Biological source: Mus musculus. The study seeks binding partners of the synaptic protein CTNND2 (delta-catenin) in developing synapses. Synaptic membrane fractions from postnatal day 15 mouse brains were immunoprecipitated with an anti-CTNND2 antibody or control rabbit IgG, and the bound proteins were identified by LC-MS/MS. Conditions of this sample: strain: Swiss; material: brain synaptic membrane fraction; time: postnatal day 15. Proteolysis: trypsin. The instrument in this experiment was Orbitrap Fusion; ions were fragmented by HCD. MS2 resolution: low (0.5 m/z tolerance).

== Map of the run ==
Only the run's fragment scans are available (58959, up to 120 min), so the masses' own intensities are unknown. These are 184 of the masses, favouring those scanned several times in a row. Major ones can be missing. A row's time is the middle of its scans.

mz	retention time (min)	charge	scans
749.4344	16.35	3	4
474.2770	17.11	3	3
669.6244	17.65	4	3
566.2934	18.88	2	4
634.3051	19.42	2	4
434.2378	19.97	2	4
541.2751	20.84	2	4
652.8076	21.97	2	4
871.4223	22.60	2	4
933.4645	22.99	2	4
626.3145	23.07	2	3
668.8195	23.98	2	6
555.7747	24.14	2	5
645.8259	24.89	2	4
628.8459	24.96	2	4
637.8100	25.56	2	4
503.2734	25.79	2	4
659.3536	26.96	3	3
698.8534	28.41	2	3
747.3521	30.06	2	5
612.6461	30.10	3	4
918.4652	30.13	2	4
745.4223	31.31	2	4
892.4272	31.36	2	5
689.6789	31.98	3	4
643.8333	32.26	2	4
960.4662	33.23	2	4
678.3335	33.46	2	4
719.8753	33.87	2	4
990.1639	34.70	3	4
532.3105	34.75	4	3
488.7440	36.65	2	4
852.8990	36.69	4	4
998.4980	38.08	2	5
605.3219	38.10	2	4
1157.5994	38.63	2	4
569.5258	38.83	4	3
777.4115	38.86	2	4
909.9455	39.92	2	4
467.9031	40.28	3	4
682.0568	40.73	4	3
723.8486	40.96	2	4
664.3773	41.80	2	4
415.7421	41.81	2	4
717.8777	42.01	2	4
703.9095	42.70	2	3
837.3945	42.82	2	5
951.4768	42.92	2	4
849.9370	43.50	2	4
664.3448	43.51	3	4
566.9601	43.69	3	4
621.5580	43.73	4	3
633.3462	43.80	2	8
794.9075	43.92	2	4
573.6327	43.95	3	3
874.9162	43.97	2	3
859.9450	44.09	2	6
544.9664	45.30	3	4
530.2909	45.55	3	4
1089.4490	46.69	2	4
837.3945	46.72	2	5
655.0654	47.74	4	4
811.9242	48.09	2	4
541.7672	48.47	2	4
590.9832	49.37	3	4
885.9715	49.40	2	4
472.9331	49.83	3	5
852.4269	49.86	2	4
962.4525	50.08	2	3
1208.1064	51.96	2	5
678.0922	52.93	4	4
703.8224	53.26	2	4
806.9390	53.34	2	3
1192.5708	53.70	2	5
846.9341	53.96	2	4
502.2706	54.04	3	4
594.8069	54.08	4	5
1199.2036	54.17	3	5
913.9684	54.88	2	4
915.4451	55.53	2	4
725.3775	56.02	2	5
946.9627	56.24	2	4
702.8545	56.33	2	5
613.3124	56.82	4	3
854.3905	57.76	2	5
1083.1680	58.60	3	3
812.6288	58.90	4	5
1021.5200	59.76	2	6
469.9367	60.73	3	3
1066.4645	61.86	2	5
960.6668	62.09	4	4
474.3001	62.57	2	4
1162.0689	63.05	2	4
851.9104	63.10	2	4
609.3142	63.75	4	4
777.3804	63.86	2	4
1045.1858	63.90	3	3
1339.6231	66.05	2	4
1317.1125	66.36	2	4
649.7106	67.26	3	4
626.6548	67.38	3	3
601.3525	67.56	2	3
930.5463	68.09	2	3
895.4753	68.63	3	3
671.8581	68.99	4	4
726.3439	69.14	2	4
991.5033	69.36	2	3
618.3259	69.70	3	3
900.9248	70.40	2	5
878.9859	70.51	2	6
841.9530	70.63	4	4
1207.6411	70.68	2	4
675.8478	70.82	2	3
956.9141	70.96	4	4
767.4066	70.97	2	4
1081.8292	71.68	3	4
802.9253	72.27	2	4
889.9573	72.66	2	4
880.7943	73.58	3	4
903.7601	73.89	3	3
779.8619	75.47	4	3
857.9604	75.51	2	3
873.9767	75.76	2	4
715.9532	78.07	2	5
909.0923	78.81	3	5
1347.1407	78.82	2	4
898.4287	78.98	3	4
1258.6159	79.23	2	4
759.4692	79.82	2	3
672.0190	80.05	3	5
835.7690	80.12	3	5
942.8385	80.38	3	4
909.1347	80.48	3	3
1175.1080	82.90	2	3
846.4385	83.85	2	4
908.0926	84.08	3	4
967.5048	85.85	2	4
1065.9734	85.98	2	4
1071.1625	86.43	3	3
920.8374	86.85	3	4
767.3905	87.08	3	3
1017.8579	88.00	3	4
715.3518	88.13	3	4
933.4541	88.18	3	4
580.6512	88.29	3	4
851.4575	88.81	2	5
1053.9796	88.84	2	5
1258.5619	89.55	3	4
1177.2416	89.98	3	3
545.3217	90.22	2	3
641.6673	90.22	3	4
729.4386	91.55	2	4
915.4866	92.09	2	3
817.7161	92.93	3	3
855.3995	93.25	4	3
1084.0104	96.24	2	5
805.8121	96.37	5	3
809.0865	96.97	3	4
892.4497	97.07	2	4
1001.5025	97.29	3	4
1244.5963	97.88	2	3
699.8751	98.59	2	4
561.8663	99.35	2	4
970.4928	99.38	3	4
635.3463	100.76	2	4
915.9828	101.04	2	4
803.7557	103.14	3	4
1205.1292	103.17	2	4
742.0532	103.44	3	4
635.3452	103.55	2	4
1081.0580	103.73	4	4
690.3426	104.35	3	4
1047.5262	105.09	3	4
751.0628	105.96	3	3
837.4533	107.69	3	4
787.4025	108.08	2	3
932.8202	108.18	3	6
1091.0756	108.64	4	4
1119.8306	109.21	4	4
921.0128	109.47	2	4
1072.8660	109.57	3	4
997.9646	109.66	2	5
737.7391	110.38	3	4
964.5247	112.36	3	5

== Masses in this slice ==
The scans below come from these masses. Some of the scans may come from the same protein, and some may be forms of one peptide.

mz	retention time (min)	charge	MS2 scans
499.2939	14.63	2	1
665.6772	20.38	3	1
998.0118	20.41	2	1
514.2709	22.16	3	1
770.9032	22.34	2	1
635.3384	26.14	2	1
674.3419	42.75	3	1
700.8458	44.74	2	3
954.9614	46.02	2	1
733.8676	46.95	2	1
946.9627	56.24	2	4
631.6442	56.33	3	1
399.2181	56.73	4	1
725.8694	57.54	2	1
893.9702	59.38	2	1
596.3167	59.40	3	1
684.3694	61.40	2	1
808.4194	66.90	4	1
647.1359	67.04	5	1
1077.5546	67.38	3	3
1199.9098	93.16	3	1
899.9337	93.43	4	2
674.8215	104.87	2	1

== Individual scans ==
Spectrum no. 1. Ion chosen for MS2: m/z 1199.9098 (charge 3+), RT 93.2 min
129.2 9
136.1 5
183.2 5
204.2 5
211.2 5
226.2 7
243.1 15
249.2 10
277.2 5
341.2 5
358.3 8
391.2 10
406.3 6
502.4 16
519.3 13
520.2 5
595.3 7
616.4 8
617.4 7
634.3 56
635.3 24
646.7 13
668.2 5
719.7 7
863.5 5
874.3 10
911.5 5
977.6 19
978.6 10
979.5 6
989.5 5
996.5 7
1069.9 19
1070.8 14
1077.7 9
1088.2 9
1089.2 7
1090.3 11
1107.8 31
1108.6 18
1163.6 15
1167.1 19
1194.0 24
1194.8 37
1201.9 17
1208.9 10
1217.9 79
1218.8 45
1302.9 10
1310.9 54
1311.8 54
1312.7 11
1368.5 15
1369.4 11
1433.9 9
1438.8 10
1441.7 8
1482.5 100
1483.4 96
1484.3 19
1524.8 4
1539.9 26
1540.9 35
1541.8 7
Candidate: IYNKDPMDWPALYNEALEEDADRVVVNNFR selected as M+1, probability 0.85
Assigned peaks: 595.3 y10^2+; 1217.9 y21^2+; 1310.9 y22^2+; 1368.5 y23^2+; 1482.5 y25^2+; 1539.9 y26^2+; 1069.9 y27^3+; 1107.8 y28^3+; 277.2 b2; 391.2 b3; 519.3 b4; 634.3 b5; 1163.6 b9; 1208.9 y21-H2O^2+; 616.4 b5-H2O; 249.2 a2; 502.4 b4-NH3 or y8^2+; 874.3 y15^2+ or y22^3+; 977.6 b8 or b25-H2O^3+; 1433.9 y24^2+ or y12; 1194.0 precursor-H2O^3+; 136.1 Imm-Y; 520.2 b4 iso1; 635.3 b5 iso1

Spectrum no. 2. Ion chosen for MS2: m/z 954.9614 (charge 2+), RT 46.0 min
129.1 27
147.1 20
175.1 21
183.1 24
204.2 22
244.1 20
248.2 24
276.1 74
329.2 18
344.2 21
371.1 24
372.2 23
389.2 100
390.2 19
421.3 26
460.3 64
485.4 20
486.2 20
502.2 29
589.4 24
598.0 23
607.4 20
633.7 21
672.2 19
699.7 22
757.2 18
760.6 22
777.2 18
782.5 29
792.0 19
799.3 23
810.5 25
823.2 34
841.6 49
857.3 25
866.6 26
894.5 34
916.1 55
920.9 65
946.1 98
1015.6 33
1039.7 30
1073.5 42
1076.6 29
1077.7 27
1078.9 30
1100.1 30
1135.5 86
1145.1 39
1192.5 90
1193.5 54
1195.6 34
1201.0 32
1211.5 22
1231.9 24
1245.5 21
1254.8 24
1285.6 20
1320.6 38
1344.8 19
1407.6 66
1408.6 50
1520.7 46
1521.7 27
Candidate: QFIISQGPNTSEM[+15.9949]PTSR, probability 0.99
Assigned peaks: 175.1 y1; 460.3 y4; 607.4 y5; 823.2 y7; 1135.5 y10; 1192.5 y11; 1320.6 y12; 1407.6 y13; 1520.7 y14; 276.1 b2; 389.2 b3; 502.2 b4; 589.4 b5; 244.1 y2-H2O; 371.1 b3-H2O; 485.4 b4-NH3; 1285.6 b12-NH3; 248.2 a2; 946.1 precursor-H2O^2+; 390.2 b3 iso1; 1193.5 y11 iso1; 1408.6 y13 iso1; 1521.7 y14 iso1

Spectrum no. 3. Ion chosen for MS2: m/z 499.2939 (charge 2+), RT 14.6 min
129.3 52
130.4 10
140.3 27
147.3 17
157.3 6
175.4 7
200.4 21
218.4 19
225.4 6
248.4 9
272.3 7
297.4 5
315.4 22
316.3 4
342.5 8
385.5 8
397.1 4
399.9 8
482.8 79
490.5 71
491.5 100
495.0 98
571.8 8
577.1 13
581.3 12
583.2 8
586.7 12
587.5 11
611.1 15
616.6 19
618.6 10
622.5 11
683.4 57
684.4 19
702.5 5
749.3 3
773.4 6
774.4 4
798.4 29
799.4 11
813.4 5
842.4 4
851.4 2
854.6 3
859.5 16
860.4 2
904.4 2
Candidate: AKDPSVRPK, probability 0.95
Assigned peaks: 147.3 y1; 586.7 y5; 683.4 y6; 342.5 y6^2+; 798.4 y7; 399.9 y7^2+; 200.4 b2; 315.4 b3; 851.4 b8; 129.3 y1-H2O; 297.4 b3-H2O; 581.3 b6-NH3; 490.5 precursor-H2O^2+; 684.4 y6 iso1; 799.4 y7 iso1

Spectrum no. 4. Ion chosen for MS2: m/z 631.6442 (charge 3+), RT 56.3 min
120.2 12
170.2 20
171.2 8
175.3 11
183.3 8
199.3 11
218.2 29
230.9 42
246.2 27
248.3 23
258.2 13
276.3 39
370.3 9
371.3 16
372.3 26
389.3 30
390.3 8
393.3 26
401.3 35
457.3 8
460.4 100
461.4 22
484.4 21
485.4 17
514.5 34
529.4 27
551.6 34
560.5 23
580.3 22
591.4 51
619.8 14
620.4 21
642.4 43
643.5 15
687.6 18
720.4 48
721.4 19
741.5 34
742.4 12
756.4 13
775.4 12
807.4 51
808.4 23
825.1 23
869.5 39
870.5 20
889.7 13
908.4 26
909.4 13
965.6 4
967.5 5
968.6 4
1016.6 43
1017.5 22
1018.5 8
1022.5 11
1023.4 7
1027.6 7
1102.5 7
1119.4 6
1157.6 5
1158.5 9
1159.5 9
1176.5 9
Against scan 2, the neutral mass is about 16.00 Da lighter. The peaks in common include scan 2's b2, b3, y1 and y4. Shifted by that mass: that scan's y5 to 591.4, y7 to 807.4, y10 to 1119.4, y11 to 1176.5.
Candidate: QFIISQGPNTSEMPTSR, probability 0.99
Assigned peaks: 175.3 y1; 460.4 y4; 230.9 y4^2+; 591.4 y5; 720.4 y6; 807.4 y7; 908.4 y8; 1022.5 y9; 1119.4 y10; 560.5 y10^2+; 1176.5 y11; 276.3 b2; 389.3 b3; 1102.5 y10-NH3; 687.6 y13-H2O^2+; 258.2 b2-H2O; 371.3 b3-H2O; 372.3 b3-NH3; 756.4 b7-H2O; 967.5 b9-H2O; 248.3 a2; 484.4 b4-H2O or b9-H2O^2+; 120.2 Imm-F; 390.3 b3 iso1; 461.4 y4 iso1; 721.4 y6 iso1; 808.4 y7 iso1; 909.4 y8 iso1; 1023.4 y9 iso1

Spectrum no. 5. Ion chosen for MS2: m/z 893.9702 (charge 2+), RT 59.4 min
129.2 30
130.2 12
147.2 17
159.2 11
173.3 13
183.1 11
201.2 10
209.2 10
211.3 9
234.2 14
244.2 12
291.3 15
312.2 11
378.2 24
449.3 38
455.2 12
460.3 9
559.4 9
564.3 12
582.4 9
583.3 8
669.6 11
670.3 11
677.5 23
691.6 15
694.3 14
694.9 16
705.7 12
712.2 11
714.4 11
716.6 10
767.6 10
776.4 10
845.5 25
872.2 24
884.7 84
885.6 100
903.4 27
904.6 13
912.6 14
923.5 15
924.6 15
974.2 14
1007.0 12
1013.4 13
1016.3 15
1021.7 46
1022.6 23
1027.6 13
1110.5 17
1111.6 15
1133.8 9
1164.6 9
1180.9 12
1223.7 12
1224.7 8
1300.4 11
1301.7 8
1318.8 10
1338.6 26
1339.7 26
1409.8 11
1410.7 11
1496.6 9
Candidate: RPLFAEVAPELDASGSK, probability 0.99
Assigned peaks: 147.2 y1; 234.2 y2; 291.3 y3; 378.2 y4; 449.3 y5; 564.3 y6; 677.5 y7; 903.4 y9; 767.6 y15^2+; 714.4 b6; 1110.5 b10; 1223.7 b11; 1338.6 b12; 1409.8 b13; 705.7 b13^2+; 1496.6 b14; 129.2 a1 or y1-H2O; 904.6 y9 iso1; 1111.6 b10 iso1; 1224.7 b11 iso1; 1339.7 b12 iso1; 1410.7 b13 iso1

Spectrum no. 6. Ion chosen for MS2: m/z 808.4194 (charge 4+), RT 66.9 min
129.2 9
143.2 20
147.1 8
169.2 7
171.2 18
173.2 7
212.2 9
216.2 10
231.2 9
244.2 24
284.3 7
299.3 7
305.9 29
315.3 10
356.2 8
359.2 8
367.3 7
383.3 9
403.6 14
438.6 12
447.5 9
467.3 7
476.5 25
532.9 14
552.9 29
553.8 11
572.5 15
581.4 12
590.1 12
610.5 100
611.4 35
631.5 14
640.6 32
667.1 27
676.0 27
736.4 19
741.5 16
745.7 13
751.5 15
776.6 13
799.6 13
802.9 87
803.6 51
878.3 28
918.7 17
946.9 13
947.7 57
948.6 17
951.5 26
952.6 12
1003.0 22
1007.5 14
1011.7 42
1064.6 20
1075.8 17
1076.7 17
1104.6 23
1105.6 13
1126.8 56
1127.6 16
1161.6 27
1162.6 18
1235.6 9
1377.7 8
Candidate: GASRPPAVSAGLNTAMSITASEGPNSPVPPTAPK, probability 0.99
Assigned peaks: 147.1 y1; 244.2 y2; 315.3 y3; 610.5 y6; 305.9 y6^2+; 1007.5 y10; 1104.6 y11; 552.9 y11^2+; 1377.7 y14; 216.2 b3; 736.4 b8; 951.5 b11; 476.5 b11^2+; 1064.6 b12; 532.9 b12^2+; 590.1 b13^2+; 640.6 b14^2+; 676.0 b15^2+; 741.5 b16^2+; 467.3 b11-H2O^2+; 918.7 b20-H2O^2+; 129.2 b2 or y1-H2O; 1161.6 y12 or b13-NH3; 803.6 precursor-H2O^4+; 611.4 y6 iso1; 952.6 b11 iso1; 1105.6 y11 iso1

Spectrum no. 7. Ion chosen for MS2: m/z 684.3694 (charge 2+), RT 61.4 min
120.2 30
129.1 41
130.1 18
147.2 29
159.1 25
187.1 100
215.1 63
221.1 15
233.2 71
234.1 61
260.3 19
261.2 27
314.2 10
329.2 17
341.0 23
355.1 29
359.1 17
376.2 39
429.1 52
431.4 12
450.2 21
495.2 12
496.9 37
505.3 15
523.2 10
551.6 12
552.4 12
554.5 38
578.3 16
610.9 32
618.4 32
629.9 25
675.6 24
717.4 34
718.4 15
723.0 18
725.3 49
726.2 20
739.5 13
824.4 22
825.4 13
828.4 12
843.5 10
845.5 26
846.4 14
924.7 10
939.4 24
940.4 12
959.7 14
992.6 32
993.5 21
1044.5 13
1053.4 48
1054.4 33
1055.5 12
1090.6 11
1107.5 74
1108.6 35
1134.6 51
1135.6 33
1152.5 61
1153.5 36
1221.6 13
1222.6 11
Candidate: FLDFQVLRDSK, probability 0.99
Assigned peaks: 147.2 y1; 505.3 y4; 618.4 y5; 717.4 y6; 845.5 y7; 992.6 y8; 496.9 y8^2+; 1107.5 y9; 554.5 y9^2+; 610.9 y10^2+; 261.2 b2; 376.2 b3; 523.2 b4; 1134.6 b9; 1221.6 b10; 129.1 y1-H2O; 1090.6 y9-NH3; 233.2 a2; 495.2 a4; 675.6 precursor-H2O^2+; 718.4 y6 iso1; 993.5 y8 iso1; 1108.6 y9 iso1; 1135.6 b9 iso1; 1222.6 b10 iso1

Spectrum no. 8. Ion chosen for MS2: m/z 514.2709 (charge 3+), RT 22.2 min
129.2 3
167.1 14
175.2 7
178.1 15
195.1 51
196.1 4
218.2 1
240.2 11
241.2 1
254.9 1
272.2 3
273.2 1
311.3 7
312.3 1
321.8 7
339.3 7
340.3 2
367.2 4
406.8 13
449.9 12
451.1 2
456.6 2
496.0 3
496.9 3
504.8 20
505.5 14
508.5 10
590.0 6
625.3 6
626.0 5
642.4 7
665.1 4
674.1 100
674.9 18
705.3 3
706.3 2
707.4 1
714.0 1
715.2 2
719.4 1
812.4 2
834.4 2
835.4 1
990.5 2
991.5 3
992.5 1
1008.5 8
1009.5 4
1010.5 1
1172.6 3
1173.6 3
Candidate: GHPAAVPGPDVPRDR, probability 0.99
Assigned peaks: 175.2 y1; 642.4 y5; 321.8 y5^2+; 1008.5 y9; 504.8 y9^2+; 590.0 y11^2+; 674.1 y13^2+; 449.9 y13^3+; 195.1 b2; 990.5 y9-H2O; 991.5 y9-NH3; 665.1 y13-H2O^2+; 178.1 b2-NH3; 167.1 a2; 508.5 precursor-H2O^3+; 992.5 y9-NH3 iso1; 1009.5 y9 iso1

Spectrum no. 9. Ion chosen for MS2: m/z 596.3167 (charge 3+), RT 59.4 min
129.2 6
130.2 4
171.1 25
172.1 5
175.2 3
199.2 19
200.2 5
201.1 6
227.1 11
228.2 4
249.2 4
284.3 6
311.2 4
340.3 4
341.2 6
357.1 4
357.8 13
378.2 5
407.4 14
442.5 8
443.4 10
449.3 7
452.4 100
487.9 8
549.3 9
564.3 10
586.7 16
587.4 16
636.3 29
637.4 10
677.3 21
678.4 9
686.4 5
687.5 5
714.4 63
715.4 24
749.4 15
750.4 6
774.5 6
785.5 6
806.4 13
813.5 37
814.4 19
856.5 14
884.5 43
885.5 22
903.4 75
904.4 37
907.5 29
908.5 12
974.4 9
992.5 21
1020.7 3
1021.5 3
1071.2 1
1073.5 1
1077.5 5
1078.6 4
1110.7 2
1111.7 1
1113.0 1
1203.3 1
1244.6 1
Same neutral mass as scan 5, in a different charge state and at about the same time. The peaks in common include scan 5's b6, b10, y4, y5, y6, y7 and y9.
Candidate: RPLFAEVAPELDASGSK, probability 0.99
Assigned peaks: 378.2 y4; 449.3 y5; 564.3 y6; 677.3 y7; 806.4 y8; 903.4 y9; 452.4 y9^2+; 974.4 y10; 487.9 y10^2+; 1073.5 y11; 714.4 b6; 357.8 b6^2+; 813.5 b7; 407.4 b7^2+; 884.5 b8; 1110.7 b10; 686.4 a6; 785.5 a7; 856.5 a8; 678.4 y7 iso1; 715.4 b6 iso1; 814.4 b7 iso1; 885.5 b8 iso1; 904.4 y9 iso1; 1111.7 b10 iso1

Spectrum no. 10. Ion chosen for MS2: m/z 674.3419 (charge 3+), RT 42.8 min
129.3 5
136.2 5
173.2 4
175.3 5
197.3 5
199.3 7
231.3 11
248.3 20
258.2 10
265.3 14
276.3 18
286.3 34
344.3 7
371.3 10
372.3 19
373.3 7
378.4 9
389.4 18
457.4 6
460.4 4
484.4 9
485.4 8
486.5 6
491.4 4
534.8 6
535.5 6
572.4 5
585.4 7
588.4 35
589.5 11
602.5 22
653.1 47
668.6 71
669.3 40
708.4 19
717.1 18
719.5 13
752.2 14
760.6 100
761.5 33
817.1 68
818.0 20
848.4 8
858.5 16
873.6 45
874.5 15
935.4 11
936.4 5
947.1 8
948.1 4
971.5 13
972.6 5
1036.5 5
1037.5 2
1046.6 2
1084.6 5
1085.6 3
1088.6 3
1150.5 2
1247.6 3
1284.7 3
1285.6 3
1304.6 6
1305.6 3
Against scan 4, this peptide measures about 128.09 Da heavier. Shared peaks include scan 4's b2 and b3. Shifted by that mass: that scan's y4 to 588.4 (y5 here), y5 to 719.5 (y6 here), y6 to 848.4 (y7 here), y7 to 935.4 (y8 here), y8 to 1036.5 (y9 here).
Candidate: QFIISQGPNTSEMPTSRK, probability 0.99
Assigned peaks: 491.4 y4; 588.4 y5; 719.5 y6; 848.4 y7; 935.4 y8; 1036.5 y9; 1150.5 y10; 1247.6 y11; 1304.6 y12; 653.1 y12^2+; 717.1 y13^2+; 760.6 y14^2+; 817.1 y15^2+; 873.6 y16^2+; 947.1 y17^2+; 276.3 b2; 389.4 b3; 286.3 y2-NH3; 258.2 b2-H2O; 371.3 b3-H2O; 572.4 b5-NH3; 1284.7 b12-H2O; 248.3 a2; 372.3 b3-NH3 or y3-H2O; 484.4 b4-H2O or b9-H2O^2+; 668.6 precursor-H2O^3+; 936.4 y8 iso1; 1037.5 y9 iso1; 1285.6 b12-H2O iso1; 1305.6 y12 iso1

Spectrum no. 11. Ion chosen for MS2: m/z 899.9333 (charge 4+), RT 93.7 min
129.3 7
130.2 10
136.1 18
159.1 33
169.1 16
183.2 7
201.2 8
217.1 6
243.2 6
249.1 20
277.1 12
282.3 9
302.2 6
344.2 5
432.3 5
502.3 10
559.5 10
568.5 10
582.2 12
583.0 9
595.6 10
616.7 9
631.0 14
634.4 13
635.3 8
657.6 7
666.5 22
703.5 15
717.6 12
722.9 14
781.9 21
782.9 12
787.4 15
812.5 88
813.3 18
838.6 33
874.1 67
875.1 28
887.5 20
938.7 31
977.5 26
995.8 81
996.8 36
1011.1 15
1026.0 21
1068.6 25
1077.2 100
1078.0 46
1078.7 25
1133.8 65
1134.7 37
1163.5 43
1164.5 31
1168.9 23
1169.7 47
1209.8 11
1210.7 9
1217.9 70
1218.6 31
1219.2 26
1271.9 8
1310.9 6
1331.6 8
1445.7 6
Candidate: IYNKDPMDWPALYNEALEEDADRVVVNNFR, probability 0.99
Assigned peaks: 595.6 y10^2+; 717.6 y12^2+; 781.9 y13^2+; 838.6 y14^2+; 874.1 y15^2+; 938.7 y16^2+; 995.8 y17^2+; 1077.2 y18^2+; 1133.8 y19^2+; 1168.9 y20^2+; 1217.9 y21^2+; 812.5 y21^3+; 1310.9 y22^2+; 277.1 b2; 634.4 b5; 977.5 b8; 1163.5 b9; 582.2 b9^2+; 631.0 b10^2+; 1331.6 b11; 666.5 b11^2+; 722.9 b12^2+; 249.1 a2; 703.5 a6; 502.3 b4-NH3 or y8^2+; 136.1 Imm-Y; 159.1 Imm-W; 1164.5 b9 iso1

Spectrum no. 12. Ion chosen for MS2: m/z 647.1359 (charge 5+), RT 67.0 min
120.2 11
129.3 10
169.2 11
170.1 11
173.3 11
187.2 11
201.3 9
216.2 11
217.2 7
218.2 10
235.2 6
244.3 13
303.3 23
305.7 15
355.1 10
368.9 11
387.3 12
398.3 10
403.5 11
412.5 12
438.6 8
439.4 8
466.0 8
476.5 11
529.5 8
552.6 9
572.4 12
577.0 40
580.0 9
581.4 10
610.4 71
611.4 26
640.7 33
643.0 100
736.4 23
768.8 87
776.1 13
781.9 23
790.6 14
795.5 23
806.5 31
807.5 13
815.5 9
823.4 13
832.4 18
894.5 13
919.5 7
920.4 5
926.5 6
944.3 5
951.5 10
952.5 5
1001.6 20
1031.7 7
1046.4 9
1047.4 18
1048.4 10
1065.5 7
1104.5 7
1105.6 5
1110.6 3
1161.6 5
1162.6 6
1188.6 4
Candidate: GASRPPAVSAGLNTAMSITASEGPNSPVPPTAPK selected as M+1, probability 0.85
Assigned peaks: 244.3 y2; 610.4 y6; 305.7 y6^2+; 806.5 y8; 1104.5 y11; 216.2 b3; 235.2 b5^2+; 736.4 b8; 368.9 b8^2+; 823.4 b9; 412.5 b9^2+; 894.5 b10; 951.5 b11; 476.5 b11^2+; 640.7 b14^2+; 398.3 y4-H2O; 795.5 a9; 832.4 y17^2+ or b18-H2O^2+; 611.4 y6 iso1; 807.5 y8 iso1; 952.5 b11 iso1; 1105.6 y11 iso1

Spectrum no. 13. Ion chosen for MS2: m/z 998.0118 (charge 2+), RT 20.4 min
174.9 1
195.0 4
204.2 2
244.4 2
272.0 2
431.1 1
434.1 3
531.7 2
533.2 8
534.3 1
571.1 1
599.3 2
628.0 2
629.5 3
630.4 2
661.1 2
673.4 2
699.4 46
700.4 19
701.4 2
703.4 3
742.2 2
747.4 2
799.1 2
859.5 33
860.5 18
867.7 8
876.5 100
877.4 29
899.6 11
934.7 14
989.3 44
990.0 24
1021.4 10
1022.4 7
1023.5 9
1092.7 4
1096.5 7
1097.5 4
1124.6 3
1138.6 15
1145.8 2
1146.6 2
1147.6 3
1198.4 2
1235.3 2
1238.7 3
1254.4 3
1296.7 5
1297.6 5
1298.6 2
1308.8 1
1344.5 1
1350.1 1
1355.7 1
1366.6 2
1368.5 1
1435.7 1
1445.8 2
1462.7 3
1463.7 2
Compared with scan 8, this peptide measures about 454.22 Da heavier. The peaks in common include that scan's b2. Moved by the same mass: that scan's y1 to 629.5 (y5 here), y5 to 1096.5 (y9 here), y9 to 1462.7 (y13 here).
Candidate: GHPAAVPGPDVPRDRNDPK, probability 0.90
Assigned peaks: 629.5 y5; 1096.5 y9; 1462.7 y13; 195.0 b2; 434.1 b5; 533.2 b6; 899.6 b10; 1366.6 b14; 876.5 b17^2+; 989.3 precursor-H2O^2+; 990.0 precursor-NH3^2+; 534.3 b6 iso1; 1097.5 y9 iso1; 1463.7 y13 iso1

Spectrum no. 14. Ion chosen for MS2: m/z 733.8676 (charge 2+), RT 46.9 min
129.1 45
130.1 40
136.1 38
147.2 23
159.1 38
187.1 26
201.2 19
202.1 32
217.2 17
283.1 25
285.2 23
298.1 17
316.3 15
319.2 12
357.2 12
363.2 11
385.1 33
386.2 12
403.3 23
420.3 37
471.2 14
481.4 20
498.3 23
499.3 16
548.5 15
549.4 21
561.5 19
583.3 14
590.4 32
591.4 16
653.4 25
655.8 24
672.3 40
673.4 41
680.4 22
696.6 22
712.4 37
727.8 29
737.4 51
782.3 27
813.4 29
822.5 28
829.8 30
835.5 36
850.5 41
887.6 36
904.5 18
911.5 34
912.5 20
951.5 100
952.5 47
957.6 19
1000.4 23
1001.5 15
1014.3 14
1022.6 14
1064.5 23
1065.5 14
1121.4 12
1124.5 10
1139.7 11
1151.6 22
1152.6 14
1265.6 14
Candidate: NSNSITIM[+15.9949]GLGTSR, probability 0.99
Assigned peaks: 363.2 y3; 420.3 y4; 590.4 y6; 737.4 y7; 850.5 y8; 951.5 y9; 1064.5 y10; 1151.6 y11; 1265.6 y12; 202.1 b2; 316.3 b3; 298.1 b3-H2O; 385.1 b4-H2O; 498.3 b5-H2O; 712.4 b7-H2O; 403.3 b4 or y4-NH3; 591.4 y6 iso1; 952.5 y9 iso1; 1065.5 y10 iso1; 1152.6 y11 iso1

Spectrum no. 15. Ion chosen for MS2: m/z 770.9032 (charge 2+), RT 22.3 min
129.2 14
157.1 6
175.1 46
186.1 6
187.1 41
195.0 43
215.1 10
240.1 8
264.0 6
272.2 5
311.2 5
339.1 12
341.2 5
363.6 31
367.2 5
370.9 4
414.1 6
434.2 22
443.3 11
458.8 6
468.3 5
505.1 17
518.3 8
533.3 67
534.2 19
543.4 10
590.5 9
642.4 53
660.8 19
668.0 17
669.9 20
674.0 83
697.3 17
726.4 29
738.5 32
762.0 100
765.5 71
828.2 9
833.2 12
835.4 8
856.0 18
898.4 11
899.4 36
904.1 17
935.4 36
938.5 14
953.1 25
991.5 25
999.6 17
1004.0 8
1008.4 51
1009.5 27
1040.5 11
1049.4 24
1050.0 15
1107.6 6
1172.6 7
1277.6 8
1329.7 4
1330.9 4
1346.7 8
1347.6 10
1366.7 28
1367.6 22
The same neutral mass as scan 8, in a different charge state and at about the same time. Recurring here: scan 8's b2, y1, y5, y9 and y13^2+.
Candidate: GHPAAVPGPDVPRDR, probability 0.99
Assigned peaks: 175.1 y1; 543.4 y4; 642.4 y5; 1008.4 y9; 1107.6 y10; 1346.7 y13; 674.0 y13^2+; 195.0 b2; 434.2 b5; 533.3 b6; 899.4 b10; 1366.7 b14; 157.1 y1-H2O; 272.2 y2-H2O; 991.5 y9-NH3; 1329.7 y13-NH3; 264.0 a3; 505.1 y9^2+ or a6; 762.0 precursor-H2O^2+; 534.2 b6 iso1; 1009.5 y9 iso1; 1367.6 b14 iso1

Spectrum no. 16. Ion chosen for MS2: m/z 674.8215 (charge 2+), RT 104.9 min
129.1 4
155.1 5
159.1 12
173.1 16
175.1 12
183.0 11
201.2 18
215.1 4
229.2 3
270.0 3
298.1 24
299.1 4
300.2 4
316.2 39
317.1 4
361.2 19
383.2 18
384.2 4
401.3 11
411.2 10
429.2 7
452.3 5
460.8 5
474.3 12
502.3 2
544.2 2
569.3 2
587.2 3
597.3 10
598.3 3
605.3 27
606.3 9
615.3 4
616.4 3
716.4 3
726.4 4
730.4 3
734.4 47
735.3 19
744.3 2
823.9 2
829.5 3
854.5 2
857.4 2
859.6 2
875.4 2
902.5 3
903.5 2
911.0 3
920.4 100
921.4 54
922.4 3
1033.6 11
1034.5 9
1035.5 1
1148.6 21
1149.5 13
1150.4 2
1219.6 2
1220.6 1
Candidate: EADIWEMLWR, probability 0.99
Assigned peaks: 175.1 y1; 361.2 y2; 474.3 y3; 605.3 y4; 734.4 y5; 920.4 y6; 460.8 y6^2+; 1033.6 y7; 1148.6 y8; 201.2 b2; 316.2 b3; 429.2 b4; 615.3 b5; 744.3 b6; 875.4 b7; 902.5 y6-H2O; 183.0 b2-H2O; 298.1 b3-H2O; 411.2 b4-H2O; 597.3 b5-H2O; 726.4 b6-H2O; 857.4 b7-H2O; 173.1 a2; 401.3 a4; 159.1 Imm-W; 606.3 y4 iso1; 735.3 y5 iso1; 921.4 y6 iso1; 1034.5 y7 iso1; 1149.5 y8 iso1

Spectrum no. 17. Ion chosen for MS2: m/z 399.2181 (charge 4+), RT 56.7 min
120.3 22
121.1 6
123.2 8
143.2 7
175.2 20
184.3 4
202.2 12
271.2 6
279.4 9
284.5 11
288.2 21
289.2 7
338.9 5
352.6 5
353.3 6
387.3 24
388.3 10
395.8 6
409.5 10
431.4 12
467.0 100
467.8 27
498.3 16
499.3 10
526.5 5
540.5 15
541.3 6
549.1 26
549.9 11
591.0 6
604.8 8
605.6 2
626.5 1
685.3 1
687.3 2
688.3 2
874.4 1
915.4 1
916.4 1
Candidate: REDRFLDFQVLR, probability 0.99
Assigned peaks: 175.2 y1; 288.2 y2; 387.3 y3; 279.4 b4^2+; 352.6 b5^2+; 409.5 b6^2+; 467.0 b7^2+; 540.5 b8^2+; 604.8 b9^2+; 271.2 y2-NH3; 498.3 y4-NH3; 687.3 b5-NH3; 120.3 Imm-F

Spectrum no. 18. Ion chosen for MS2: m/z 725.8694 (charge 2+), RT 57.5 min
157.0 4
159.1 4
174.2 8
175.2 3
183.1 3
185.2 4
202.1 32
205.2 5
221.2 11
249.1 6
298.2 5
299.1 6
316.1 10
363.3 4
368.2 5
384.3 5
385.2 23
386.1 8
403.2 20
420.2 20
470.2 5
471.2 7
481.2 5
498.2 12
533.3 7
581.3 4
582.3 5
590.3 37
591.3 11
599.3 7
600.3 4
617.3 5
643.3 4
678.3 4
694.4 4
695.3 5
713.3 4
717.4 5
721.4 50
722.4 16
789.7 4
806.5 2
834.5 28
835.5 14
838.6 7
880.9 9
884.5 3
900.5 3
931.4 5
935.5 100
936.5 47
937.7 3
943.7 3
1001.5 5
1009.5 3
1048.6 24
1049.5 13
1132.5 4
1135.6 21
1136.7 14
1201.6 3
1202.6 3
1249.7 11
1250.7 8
Compared with scan 14, this peptide measures about 16.00 Da lighter. The peaks in common include that scan's b2, b3, y3, y4 and y6. Shifted by that mass: scan 14's y7 to 721.4, y8 to 834.5, y9 to 935.5, y10 to 1048.6, y11 to 1135.6.
Candidate: NSNSITIMGLGTSR, probability 0.99
Assigned peaks: 175.2 y1; 363.3 y3; 420.2 y4; 533.3 y5; 590.3 y6; 721.4 y7; 834.5 y8; 935.5 y9; 1048.6 y10; 1135.6 y11; 1249.7 y12; 202.1 b2; 316.1 b3; 403.2 b4; 617.3 b6; 185.2 b2-NH3; 298.2 b3-H2O; 299.1 b3-NH3; 385.2 b4-H2O; 498.2 b5-H2O; 599.3 b6-H2O; 713.3 b7-NH3; 900.5 b9-H2O; 174.2 a2; 591.3 y6 iso1; 722.4 y7 iso1; 835.5 y8 iso1; 936.5 y9 iso1; 1049.5 y10 iso1; 1136.7 y11 iso1; 1250.7 y12 iso1

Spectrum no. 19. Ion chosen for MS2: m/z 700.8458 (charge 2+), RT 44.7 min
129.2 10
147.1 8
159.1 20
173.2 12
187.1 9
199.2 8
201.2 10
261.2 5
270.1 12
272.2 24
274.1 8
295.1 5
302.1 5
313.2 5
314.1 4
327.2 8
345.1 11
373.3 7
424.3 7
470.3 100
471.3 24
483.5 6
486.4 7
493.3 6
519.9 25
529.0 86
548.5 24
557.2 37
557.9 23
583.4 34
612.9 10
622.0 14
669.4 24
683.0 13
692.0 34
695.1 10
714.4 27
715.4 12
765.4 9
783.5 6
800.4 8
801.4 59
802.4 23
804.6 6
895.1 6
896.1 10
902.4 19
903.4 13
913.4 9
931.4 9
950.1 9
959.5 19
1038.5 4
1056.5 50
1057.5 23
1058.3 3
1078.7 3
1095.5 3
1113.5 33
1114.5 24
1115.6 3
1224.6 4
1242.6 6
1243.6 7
Candidate: ASEGPGTSMLPTPR, probability 0.99
Assigned peaks: 272.2 y2; 373.3 y3; 470.3 y4; 583.4 y5; 714.4 y6; 801.4 y7; 902.4 y8; 959.5 y9; 1056.5 y10; 529.0 y10^2+; 1113.5 y11; 557.2 y11^2+; 1242.6 y12; 622.0 y12^2+; 159.1 b2; 345.1 b4; 931.4 b10; 783.5 y7-H2O; 1038.5 y10-H2O; 519.9 y10-H2O^2+; 1095.5 y11-H2O; 548.5 y11-H2O^2+; 1224.6 y12-H2O; 612.9 y12-H2O^2+; 270.1 b3-H2O; 327.2 b4-H2O; 424.3 b5-H2O; 669.4 b8-H2O; 800.4 b9-H2O; 913.4 b10-H2O; 692.0 precursor-H2O^2+; 471.3 y4 iso1; 715.4 y6 iso1; 802.4 y7 iso1; 903.4 y8 iso1; 1057.5 y10 iso1; 1114.5 y11 iso1

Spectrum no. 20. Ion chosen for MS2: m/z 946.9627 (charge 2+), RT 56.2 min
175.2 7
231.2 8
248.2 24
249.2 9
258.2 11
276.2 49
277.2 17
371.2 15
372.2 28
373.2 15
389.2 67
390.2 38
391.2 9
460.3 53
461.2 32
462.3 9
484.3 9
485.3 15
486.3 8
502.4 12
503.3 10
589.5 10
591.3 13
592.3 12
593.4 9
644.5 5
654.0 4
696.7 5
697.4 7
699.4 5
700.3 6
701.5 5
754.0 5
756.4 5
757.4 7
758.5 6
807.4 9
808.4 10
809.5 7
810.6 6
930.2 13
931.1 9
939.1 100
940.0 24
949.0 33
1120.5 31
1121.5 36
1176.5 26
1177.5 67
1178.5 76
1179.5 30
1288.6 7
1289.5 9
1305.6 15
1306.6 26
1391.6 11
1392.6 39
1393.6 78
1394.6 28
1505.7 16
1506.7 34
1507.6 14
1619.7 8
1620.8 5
The same neutral mass as scan 4, at another charge and at about the same time. The peaks in common include scan 4's b2, b3, y1, y4, y5, y7 and y11.
Candidate: QFIISQGPNTSEMPTSR, probability 0.99
Assigned peaks: 175.2 y1; 460.3 y4; 591.3 y5; 807.4 y7; 1176.5 y11; 1391.6 y13; 696.7 y13^2+; 276.2 b2; 389.2 b3; 502.4 b4; 589.5 b5; 258.2 b2-H2O; 371.2 b3-H2O; 372.2 b3-NH3; 484.3 b4-H2O; 485.3 b4-NH3; 699.4 b6-H2O; 700.3 b6-NH3; 756.4 b7-H2O; 757.4 b7-NH3; 248.2 a2

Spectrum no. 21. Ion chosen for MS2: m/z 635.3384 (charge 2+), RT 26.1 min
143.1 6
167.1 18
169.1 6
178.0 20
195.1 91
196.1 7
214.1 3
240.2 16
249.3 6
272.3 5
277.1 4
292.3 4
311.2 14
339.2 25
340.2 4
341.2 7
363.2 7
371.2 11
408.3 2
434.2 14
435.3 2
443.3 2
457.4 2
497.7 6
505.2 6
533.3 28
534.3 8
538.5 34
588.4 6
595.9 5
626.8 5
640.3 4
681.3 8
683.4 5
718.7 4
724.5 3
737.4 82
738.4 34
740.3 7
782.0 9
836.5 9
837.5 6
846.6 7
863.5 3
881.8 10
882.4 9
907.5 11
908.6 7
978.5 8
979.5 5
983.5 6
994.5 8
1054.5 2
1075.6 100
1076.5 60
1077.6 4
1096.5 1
Relative to scan 8, this peptide measures about 271.13 Da lighter. The peaks in common include scan 8's b2. Shifted by that mass, divided by the ion's charge: that scan's y5 to 371.2 (y3 here), y9 to 737.4 (y7 here), y13^2+ to 538.5 (y11^2+ here).
Candidate: GHPAAVPGPDVPR, probability 0.99
Assigned peaks: 272.3 y2; 371.2 y3; 640.3 y6; 737.4 y7; 836.5 y8; 907.5 y9; 978.5 y10; 1075.6 y11; 538.5 y11^2+; 195.1 b2; 292.3 b3; 363.2 b4; 434.2 b5; 533.3 b6; 178.0 b2-NH3; 882.4 b10-NH3; 167.1 a2; 505.2 a6; 435.3 b5 iso1; 534.3 b6 iso1; 738.4 y7 iso1; 908.6 y9 iso1; 979.5 y10 iso1; 1076.5 y11 iso1

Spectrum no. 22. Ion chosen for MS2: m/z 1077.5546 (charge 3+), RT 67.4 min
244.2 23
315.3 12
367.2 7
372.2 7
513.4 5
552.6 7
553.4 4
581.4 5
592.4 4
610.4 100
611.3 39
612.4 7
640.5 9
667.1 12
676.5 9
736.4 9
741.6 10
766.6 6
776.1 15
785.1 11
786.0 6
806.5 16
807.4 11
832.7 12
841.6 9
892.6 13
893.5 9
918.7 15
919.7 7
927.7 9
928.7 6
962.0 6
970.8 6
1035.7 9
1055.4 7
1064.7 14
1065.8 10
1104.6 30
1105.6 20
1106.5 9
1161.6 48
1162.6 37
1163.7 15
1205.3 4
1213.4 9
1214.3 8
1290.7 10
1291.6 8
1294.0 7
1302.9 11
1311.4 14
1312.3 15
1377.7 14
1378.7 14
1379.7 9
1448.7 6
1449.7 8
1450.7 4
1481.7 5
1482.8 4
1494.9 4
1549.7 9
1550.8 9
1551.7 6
The same neutral mass as scan 6, in a different charge state and at about the same time. Recurring here: scan 6's b12, b14^2+, b16^2+, y2, y3, y6, y11 and y14.
Candidate: GASRPPAVSAGLNTAMSITASEGPNSPVPPTAPK, probability 0.99
Assigned peaks: 244.2 y2; 315.3 y3; 513.4 y5; 610.4 y6; 806.5 y8; 893.5 y9; 1104.6 y11; 1161.6 y12; 581.4 y12^2+; 1290.7 y13; 1377.7 y14; 1448.7 y15; 1549.7 y16; 372.2 b4; 736.4 b8; 1064.7 b12; 640.5 b14^2+; 1481.7 b16; 741.6 b16^2+; 785.1 b17^2+; 841.6 b18^2+; 927.7 b20^2+; 1035.7 b22^2+; 1213.4 b26^2+; 1311.4 b28^2+; 592.4 y6-H2O; 962.0 b21-H2O^2+; 1449.7 b31-H2O^2+; 611.3 y6 iso1; 1065.8 b12 iso1; 1105.6 y11 iso1; 1162.6 y12 iso1; 1291.6 y13 iso1; 1378.7 y14 iso1; 1482.8 b16 iso1; 1550.8 y16 iso1

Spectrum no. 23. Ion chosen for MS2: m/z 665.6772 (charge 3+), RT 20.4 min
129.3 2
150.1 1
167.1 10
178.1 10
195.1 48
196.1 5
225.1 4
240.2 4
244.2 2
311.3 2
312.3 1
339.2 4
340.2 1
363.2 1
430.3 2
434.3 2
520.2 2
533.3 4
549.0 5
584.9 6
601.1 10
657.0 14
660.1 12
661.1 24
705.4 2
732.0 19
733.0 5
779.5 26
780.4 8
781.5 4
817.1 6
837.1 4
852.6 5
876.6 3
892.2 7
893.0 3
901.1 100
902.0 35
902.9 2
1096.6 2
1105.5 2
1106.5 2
Same neutral mass as scan 13, at another charge and at about the same time. Shared peaks include that scan's b2, b5, b6, b17^2+ and y9.
Candidate: GHPAAVPGPDVPRDRNDPK, probability 0.90
Assigned peaks: 244.2 y2; 1096.6 y9; 549.0 y9^2+; 732.0 y13^2+; 817.1 y15^2+; 852.6 y16^2+; 901.1 y17^2+; 601.1 y17^3+; 195.1 b2; 363.2 b4; 434.3 b5; 533.3 b6; 876.6 b17^2+; 178.1 b2-NH3; 167.1 a2; 660.1 precursor-H2O^3+

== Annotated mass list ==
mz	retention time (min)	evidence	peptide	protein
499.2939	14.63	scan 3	AKDPSVRPK	Magee1
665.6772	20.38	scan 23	GHPAAVPGPDVPRDRNDPK	Magee1
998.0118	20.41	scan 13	GHPAAVPGPDVPRDRNDPK	Magee1
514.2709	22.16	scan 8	GHPAAVPGPDVPRDR	Magee1
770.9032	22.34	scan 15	GHPAAVPGPDVPRDR	Magee1
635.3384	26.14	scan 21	GHPAAVPGPDVPR	Magee1
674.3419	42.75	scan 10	QFIISQGPNTSEMPTSRK	Magee1
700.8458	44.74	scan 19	ASEGPGTSMLPTPR	Magee1
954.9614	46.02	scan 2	QFIISQGPNTSEM[+15.9949]PTSR	Magee1
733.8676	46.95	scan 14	NSNSITIM[+15.9949]GLGTSR	Magee1
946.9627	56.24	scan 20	QFIISQGPNTSEMPTSR	Magee1
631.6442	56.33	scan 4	QFIISQGPNTSEMPTSR	Magee1
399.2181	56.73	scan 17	REDRFLDFQVLR	Magee1
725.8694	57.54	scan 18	NSNSITIMGLGTSR	Magee1
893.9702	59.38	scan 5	RPLFAEVAPELDASGSK	Magee1
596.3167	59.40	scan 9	RPLFAEVAPELDASGSK	Magee1
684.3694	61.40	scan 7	FLDFQVLRDSK	Magee1
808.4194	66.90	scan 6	GASRPPAVSAGLNTAMSITASEGPNSPVPPTAPK	Magee1
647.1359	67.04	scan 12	GASRPPAVSAGLNTAMSITASEGPNSPVPPTAPK selected as M+1	Magee1
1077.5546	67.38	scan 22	GASRPPAVSAGLNTAMSITASEGPNSPVPPTAPK	Magee1
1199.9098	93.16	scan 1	IYNKDPMDWPALYNEALEEDADRVVVNNFR selected as M+1	Magee1
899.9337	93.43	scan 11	IYNKDPMDWPALYNEALEEDADRVVVNNFR	Magee1
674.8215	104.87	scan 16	EADIWEMLWR	Magee1

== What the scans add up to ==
- Scans 1, 2, 3, 4, 5, 6, 7, 8, 9, 10, 11, 12, 13, 14, 15, 16, 17, 18, 19, 20, 21, 22 and 23: 14 peptides of Melanoma-associated antigen E1 (Magee1, Q6PCZ4). These scans cover residues 25-43, 50-63, 83-100, 103-136, 411-448, 568-577, 643-672 and 679-695 of its 918 residues.